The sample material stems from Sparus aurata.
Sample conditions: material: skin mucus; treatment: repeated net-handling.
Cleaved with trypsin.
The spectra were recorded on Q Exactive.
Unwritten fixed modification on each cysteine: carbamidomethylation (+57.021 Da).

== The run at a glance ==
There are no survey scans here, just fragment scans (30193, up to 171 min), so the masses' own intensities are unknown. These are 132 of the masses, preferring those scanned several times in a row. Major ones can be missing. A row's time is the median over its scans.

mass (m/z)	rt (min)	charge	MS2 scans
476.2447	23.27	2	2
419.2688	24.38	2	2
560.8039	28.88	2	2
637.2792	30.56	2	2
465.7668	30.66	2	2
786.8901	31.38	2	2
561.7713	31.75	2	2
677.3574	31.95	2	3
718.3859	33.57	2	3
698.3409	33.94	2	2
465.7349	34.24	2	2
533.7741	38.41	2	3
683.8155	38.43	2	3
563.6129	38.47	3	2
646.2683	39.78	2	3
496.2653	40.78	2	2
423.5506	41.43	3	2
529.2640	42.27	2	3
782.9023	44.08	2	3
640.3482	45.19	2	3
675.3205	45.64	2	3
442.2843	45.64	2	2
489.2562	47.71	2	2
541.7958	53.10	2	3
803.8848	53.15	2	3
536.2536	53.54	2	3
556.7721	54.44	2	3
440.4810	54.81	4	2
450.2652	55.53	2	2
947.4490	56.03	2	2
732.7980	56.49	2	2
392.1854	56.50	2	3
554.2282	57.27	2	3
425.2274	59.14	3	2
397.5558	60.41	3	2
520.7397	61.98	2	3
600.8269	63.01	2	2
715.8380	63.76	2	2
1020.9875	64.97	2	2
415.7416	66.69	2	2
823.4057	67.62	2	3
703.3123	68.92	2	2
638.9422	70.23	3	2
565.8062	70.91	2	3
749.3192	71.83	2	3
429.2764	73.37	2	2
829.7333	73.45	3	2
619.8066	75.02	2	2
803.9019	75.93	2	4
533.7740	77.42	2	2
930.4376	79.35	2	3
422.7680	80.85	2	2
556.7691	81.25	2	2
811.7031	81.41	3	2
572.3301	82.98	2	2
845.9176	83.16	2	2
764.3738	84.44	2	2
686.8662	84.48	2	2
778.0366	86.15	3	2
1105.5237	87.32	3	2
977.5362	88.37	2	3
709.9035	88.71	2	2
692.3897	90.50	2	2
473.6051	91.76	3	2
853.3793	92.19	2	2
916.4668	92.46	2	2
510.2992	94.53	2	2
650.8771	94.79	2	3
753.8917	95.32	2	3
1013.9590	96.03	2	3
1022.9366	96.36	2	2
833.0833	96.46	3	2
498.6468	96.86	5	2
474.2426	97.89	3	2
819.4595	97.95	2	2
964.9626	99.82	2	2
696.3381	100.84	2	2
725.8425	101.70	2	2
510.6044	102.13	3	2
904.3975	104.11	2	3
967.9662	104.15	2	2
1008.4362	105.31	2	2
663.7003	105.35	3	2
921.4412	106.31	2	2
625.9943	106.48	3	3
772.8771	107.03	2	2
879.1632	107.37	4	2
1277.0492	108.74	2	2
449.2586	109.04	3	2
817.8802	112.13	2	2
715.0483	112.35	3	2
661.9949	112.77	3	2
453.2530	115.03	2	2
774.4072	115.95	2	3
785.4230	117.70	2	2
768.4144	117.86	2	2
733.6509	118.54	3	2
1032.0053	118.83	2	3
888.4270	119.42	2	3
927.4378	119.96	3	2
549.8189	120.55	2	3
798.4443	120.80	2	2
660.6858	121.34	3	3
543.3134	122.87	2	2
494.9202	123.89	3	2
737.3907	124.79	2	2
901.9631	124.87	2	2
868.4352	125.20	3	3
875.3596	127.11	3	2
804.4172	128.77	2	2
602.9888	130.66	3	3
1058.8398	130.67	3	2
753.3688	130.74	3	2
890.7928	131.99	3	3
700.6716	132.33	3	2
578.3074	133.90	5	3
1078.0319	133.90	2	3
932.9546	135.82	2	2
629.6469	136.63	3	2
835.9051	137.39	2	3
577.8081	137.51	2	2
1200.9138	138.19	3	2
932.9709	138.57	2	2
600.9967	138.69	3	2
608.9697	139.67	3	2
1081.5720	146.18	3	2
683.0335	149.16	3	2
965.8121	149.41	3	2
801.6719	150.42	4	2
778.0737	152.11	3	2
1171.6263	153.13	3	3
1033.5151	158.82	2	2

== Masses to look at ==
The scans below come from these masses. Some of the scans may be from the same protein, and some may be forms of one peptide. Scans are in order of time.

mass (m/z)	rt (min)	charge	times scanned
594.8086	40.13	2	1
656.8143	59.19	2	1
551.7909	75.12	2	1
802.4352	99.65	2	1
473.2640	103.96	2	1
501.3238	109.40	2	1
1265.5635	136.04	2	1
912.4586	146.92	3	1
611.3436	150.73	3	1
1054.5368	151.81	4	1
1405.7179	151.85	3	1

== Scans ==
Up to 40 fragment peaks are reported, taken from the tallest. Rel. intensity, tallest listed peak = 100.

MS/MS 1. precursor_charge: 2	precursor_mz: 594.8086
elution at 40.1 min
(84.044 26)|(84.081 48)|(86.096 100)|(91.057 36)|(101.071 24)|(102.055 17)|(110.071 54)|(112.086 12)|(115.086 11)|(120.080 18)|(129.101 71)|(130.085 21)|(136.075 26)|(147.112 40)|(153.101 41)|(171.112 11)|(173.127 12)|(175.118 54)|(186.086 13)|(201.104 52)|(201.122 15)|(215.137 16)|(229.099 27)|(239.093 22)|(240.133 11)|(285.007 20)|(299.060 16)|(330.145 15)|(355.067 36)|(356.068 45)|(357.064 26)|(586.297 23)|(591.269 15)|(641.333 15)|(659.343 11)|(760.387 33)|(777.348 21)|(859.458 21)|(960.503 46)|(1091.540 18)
Peptide matches:
1. PMTVTQENLR | 90%
Marked peaks:
  86.10 imm(L/I)
  175.12 y1
  201.10 a2
  960.50 y8
  760.39 y6
  229.10 b2
  84.04 imm(E-H2O)
  101.07 imm(Q)
  859.46 y7
  1091.54 y9
  102.06 imm(E)
  641.33 y5-H2O
  330.15 b3
  112.09 imm(R-NH3)
  659.34 y5

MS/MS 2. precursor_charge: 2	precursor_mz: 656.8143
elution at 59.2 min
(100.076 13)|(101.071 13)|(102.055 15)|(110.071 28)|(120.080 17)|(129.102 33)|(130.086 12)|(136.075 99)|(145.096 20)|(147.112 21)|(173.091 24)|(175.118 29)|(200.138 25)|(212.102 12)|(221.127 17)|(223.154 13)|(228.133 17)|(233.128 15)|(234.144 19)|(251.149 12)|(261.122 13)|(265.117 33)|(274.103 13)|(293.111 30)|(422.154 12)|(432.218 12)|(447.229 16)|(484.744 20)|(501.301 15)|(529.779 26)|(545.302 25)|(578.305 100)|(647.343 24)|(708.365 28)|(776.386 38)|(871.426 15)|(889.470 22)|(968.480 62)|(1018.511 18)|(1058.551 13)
Peptide matches:
1. ATGDPYYLEAGR | 99%
Marked peaks:
  136.08 imm(Y)
  968.48 y8
  175.12 y1
  708.37 y6
  545.30 y5
  173.09 b2
  145.10 a2
  484.74 y8++
  871.43 y7
  102.06 imm(E)
  274.10 internal TGD
  432.22 y4
  212.10 b3-H2O

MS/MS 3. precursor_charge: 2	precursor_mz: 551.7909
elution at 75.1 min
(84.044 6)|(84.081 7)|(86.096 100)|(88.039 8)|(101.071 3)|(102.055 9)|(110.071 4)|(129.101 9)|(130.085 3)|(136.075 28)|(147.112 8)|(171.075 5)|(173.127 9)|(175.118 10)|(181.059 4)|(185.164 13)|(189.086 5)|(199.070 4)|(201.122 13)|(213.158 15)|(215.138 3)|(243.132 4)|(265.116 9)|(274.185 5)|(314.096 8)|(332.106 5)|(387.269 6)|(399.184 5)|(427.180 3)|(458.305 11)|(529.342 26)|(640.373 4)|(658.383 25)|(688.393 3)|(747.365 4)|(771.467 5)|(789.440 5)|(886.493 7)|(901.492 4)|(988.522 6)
Peptide matches:
1. ESDLEAALVR | 99%
Marked peaks:
  86.10 imm(L/I)
  529.34 y5
  658.38 y6
  213.16 internal LV
  185.16 internal LV-CO
  458.31 y4
  175.12 y1
  102.06 a1
  88.04 imm(D)
  314.10 b3-H2O
  886.49 y8
  84.04 imm(E-H2O)
  387.27 y3
  771.47 y7
  189.09 a2
  332.11 b3
  274.19 y2
  243.13 internal LE
  199.07 b2-H2O
  640.37 y6-H2O
  215.14 internal LE-CO
  427.18 b4-H2O

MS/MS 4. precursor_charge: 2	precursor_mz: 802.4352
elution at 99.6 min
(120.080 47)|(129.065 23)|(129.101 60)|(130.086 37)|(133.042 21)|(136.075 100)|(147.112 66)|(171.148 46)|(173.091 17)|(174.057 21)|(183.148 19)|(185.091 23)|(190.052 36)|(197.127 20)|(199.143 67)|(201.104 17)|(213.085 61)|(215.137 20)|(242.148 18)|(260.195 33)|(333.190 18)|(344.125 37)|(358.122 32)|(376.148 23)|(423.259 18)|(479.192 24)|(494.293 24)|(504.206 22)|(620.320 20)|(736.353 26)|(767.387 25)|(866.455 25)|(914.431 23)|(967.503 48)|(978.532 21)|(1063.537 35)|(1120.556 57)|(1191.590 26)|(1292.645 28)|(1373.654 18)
Peptide matches:
1. VVLTAGPAQFGTDLSK | 98%
Marked peaks:
  199.14 b2
  147.11 y1
  129.10 y1-H2O
  1120.56 y11
  120.08 imm(F)
  171.15 a2
  130.09 y1-NH3
  1063.54 y10
  1292.65 y13
  1191.59 y12
  767.39 y7
  620.32 y6
Apparently also in the isolation window: MPDYQTSAVDAYLK, 2+, precursor 801.38. Ions: y2 260.20, b3 344.13, y3 423.26, y4 494.29, y8 866.46, y9 967.50, y12 1373.65

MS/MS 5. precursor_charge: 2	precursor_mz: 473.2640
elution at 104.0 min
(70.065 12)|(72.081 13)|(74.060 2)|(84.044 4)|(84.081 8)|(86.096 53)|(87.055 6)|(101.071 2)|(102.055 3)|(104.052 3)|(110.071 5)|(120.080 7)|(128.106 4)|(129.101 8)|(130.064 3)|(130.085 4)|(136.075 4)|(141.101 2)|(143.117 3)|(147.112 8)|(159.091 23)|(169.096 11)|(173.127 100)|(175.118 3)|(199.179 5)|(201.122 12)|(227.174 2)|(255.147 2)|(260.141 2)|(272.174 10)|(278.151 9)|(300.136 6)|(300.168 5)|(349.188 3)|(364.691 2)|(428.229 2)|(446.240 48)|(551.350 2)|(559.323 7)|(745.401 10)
Peptide matches:
1. SIWLPAMK | 99%
Marked peaks:
  173.13 a2
  86.10 imm(L/I)
  446.24 y4
  159.09 imm(W)
  70.07 imm(P)
  201.12 b2
  169.10 internal PA
  745.40 y6
  272.17 internal IW-CO
  278.15 y2
  147.11 y1
  84.08 imm(K-NH3)
  129.10 y1-H2O
  559.32 y5
  300.14 internal PAM
  300.17 internal IW
  130.09 y1-NH3
  104.05 imm(M)
  349.19 y3
  141.10 internal PA-CO
  364.69 y6-NH3++
  260.14 y2-H2O
  428.23 y4-H2O

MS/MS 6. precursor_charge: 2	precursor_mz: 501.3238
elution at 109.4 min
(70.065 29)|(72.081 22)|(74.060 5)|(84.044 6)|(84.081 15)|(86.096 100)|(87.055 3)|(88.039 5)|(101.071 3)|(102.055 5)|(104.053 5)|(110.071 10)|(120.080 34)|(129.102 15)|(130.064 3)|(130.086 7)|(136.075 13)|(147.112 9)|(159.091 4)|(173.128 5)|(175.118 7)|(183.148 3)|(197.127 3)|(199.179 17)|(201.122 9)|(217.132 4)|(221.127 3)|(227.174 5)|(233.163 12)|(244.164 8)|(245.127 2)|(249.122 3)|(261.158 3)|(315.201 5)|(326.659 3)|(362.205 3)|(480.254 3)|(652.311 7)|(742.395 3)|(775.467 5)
Peptide matches:
1. ILTFLVAPK | 99%
Marked peaks:
  86.10 imm(L/I)
  120.08 imm(F)
  70.07 imm(P)
  72.08 imm(V)
  199.18 a2
  129.10 y1-H2O
  84.08 imm(K-NH3)
  233.16 internal FL-CO
  147.11 y1
  244.16 y2
  130.09 y1-NH3
  775.47 y7
  227.17 b2
  315.20 y3
  74.06 imm(T)
  362.21 internal LTF
  249.12 internal TF
  261.16 internal FL
  221.13 internal TF-CO

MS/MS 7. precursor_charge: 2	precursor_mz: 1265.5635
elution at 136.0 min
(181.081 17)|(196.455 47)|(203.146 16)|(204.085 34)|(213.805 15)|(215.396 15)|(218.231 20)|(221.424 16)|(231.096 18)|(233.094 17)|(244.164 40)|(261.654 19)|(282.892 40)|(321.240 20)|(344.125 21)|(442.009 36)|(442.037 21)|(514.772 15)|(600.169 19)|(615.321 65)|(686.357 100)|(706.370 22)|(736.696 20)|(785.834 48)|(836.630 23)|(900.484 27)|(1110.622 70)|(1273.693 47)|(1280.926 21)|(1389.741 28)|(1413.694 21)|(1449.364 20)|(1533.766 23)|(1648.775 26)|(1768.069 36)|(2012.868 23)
Peptide matches: no reliable match

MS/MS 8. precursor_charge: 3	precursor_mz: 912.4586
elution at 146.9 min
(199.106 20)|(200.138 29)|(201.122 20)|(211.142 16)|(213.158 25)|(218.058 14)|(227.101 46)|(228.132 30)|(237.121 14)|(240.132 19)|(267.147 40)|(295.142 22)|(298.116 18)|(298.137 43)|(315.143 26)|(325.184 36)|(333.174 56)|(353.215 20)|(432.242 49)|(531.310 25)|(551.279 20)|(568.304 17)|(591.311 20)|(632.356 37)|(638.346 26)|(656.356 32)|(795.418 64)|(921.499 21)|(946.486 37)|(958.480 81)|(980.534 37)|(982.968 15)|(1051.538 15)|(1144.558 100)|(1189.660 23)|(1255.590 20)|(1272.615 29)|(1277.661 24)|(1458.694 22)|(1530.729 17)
Peptide matches:
1. VLGTVGEPINPEAWQWYYTVVGEK | 99%
Marked peaks:
  1144.56 y9
  958.48 y8
  795.42 y7
  333.17 y3
  432.24 y4
  227.10 internal EP
  298.14 internal PEA
  632.36 y6
  980.53 b10
  325.18 internal PIN
  656.36 b7
  228.13 internal IN
  200.14 internal IN-CO
  1272.62 y10
  638.35 b7-H2O
  315.14 internal WQ
  531.31 y5
  213.16 b2
  1277.66 b13
  1458.69 y11
  199.11 internal EP-CO
  1255.59 y10-NH3
  201.12 internal TV
  551.28 internal PINPE
  353.22 b4-H2O
  211.14 internal PI
  982.97 y16-H2O++

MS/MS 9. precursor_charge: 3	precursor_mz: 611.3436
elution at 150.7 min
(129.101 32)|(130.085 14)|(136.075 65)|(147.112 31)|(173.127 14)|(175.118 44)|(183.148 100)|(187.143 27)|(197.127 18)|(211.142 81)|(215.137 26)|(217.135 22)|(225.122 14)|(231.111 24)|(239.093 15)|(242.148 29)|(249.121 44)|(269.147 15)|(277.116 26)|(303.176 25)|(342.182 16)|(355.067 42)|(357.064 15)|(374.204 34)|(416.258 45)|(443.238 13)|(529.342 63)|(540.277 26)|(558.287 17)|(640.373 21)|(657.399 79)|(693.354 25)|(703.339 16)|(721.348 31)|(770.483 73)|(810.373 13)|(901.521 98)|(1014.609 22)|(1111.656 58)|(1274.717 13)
Peptide matches:
1. EFAPIYPIMLQLLQR | 99%
Marked peaks:
  183.15 internal PI-CO
  901.52 y7
  211.14 internal PI
  657.40 y5
  770.48 y6
  136.08 imm(Y)
  529.34 y4
  1111.66 y9
  416.26 y3
  249.12 a2
  175.12 y1
  374.20 internal PIY
  721.35 b6
  242.15 internal LQ
  277.12 b2
  540.28 b5-H2O
  693.35 a6
  303.18 y2
  1014.61 y8
  640.37 y5-NH3
  558.29 b5
  703.34 b6-H2O
  342.18 internal PIM
  1274.72 y10

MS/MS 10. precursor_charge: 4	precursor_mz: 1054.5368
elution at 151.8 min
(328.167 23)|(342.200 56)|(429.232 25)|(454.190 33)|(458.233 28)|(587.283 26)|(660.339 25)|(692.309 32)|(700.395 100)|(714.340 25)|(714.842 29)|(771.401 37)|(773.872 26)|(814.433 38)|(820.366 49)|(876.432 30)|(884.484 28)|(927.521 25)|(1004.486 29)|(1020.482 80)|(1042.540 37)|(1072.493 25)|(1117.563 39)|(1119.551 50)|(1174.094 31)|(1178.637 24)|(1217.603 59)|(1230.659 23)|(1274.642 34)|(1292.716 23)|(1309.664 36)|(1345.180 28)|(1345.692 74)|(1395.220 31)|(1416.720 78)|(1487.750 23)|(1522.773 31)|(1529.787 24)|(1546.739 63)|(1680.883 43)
Peptide matches:
1. DLISDSNPMVVANAVAALSEIAESHPNSNLLDLNPQTINK | 90%
Marked peaks:
  700.40 y6
  1345.69 y25++ isotope
  1217.60 y22++
  342.20 b3
  1680.88 y15
  814.43 y7
  1042.54 y9
  1309.66 y24++
  1174.09 y21++
  1522.77 y29++
  1345.18 y25++
  1072.49 b10
  429.23 b4
  927.52 y8
  328.17 internal PMV

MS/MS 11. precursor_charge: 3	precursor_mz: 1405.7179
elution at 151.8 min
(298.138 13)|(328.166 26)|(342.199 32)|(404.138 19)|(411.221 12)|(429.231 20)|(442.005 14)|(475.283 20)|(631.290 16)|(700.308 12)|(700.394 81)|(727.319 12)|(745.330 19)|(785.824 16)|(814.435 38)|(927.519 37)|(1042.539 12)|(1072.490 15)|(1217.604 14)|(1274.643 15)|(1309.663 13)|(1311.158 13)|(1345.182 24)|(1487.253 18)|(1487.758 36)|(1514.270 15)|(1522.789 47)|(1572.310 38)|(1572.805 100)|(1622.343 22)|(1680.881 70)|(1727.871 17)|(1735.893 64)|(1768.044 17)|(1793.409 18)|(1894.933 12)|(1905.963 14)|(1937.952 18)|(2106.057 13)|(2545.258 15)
The same neutral mass as scan 10, in a different charge state and at about the same time. Shared peaks include scan 10's y6, y7, y8, y9, y15, y22++, y24++ and y25++.
Peptide matches:
1. DLISDSNPMVVANAVAALSEIAESHPNSNLLDLNPQTINK | 90%
Marked peaks:
  1572.81 y30++ isotope
  700.39 y6
  1680.88 y15
  1735.89 y33++
  814.44 y7
  1572.31 y30++
  927.52 y8
  1487.76 y28++ isotope
  342.20 b3
  328.17 internal PMV
  1345.18 y25++
  429.23 b4
  475.28 y4
  745.33 b7
  404.14 internal SDSN
  1487.25 y28++
  631.29 b6
  1072.49 b10
  1514.27 y29-NH3++
  1217.60 y22++
  1309.66 y24++
  727.32 b7-H2O
  1042.54 y9
  411.22 b4-H2O

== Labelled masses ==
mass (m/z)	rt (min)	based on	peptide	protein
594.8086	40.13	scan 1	PMTVTQENLR	-
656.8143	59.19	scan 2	ATGDPYYLEAGR	EDEM3
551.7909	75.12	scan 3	ESDLEAALVR	LMNA
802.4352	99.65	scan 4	VVLTAGPAQFGTDLSK	EDEM3
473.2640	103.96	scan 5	SIWLPAMK	AP1B1
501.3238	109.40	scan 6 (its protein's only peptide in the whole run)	ILTFLVAPK	dek (rests on one peptide)
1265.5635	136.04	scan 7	unassigned	-
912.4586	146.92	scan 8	VLGTVGEPINPEAWQWYYTVVGEK	ACSS2
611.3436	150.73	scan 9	EFAPIYPIMLQLLQR	COG5
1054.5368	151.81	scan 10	DLISDSNPMVVANAVAALSEIAESHPNSNLLDLNPQTINK	AP1B1
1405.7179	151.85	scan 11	DLISDSNPMVVANAVAALSEIAESHPNSNLLDLNPQTINK	AP1B1

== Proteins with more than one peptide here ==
- Scans 2 and 4: 2 peptides of alpha-1,2-Mannosidase (EDEM3, A0A671X4W7). These scans cover residues 393-404 and 633-648 of its 907 residues.
- Scans 5, 10 and 11: 2 peptides of AP complex subunit beta (AP1B1, A0A671V489). These scans cover residues 184-223 and 777-784 of its 1002 residues.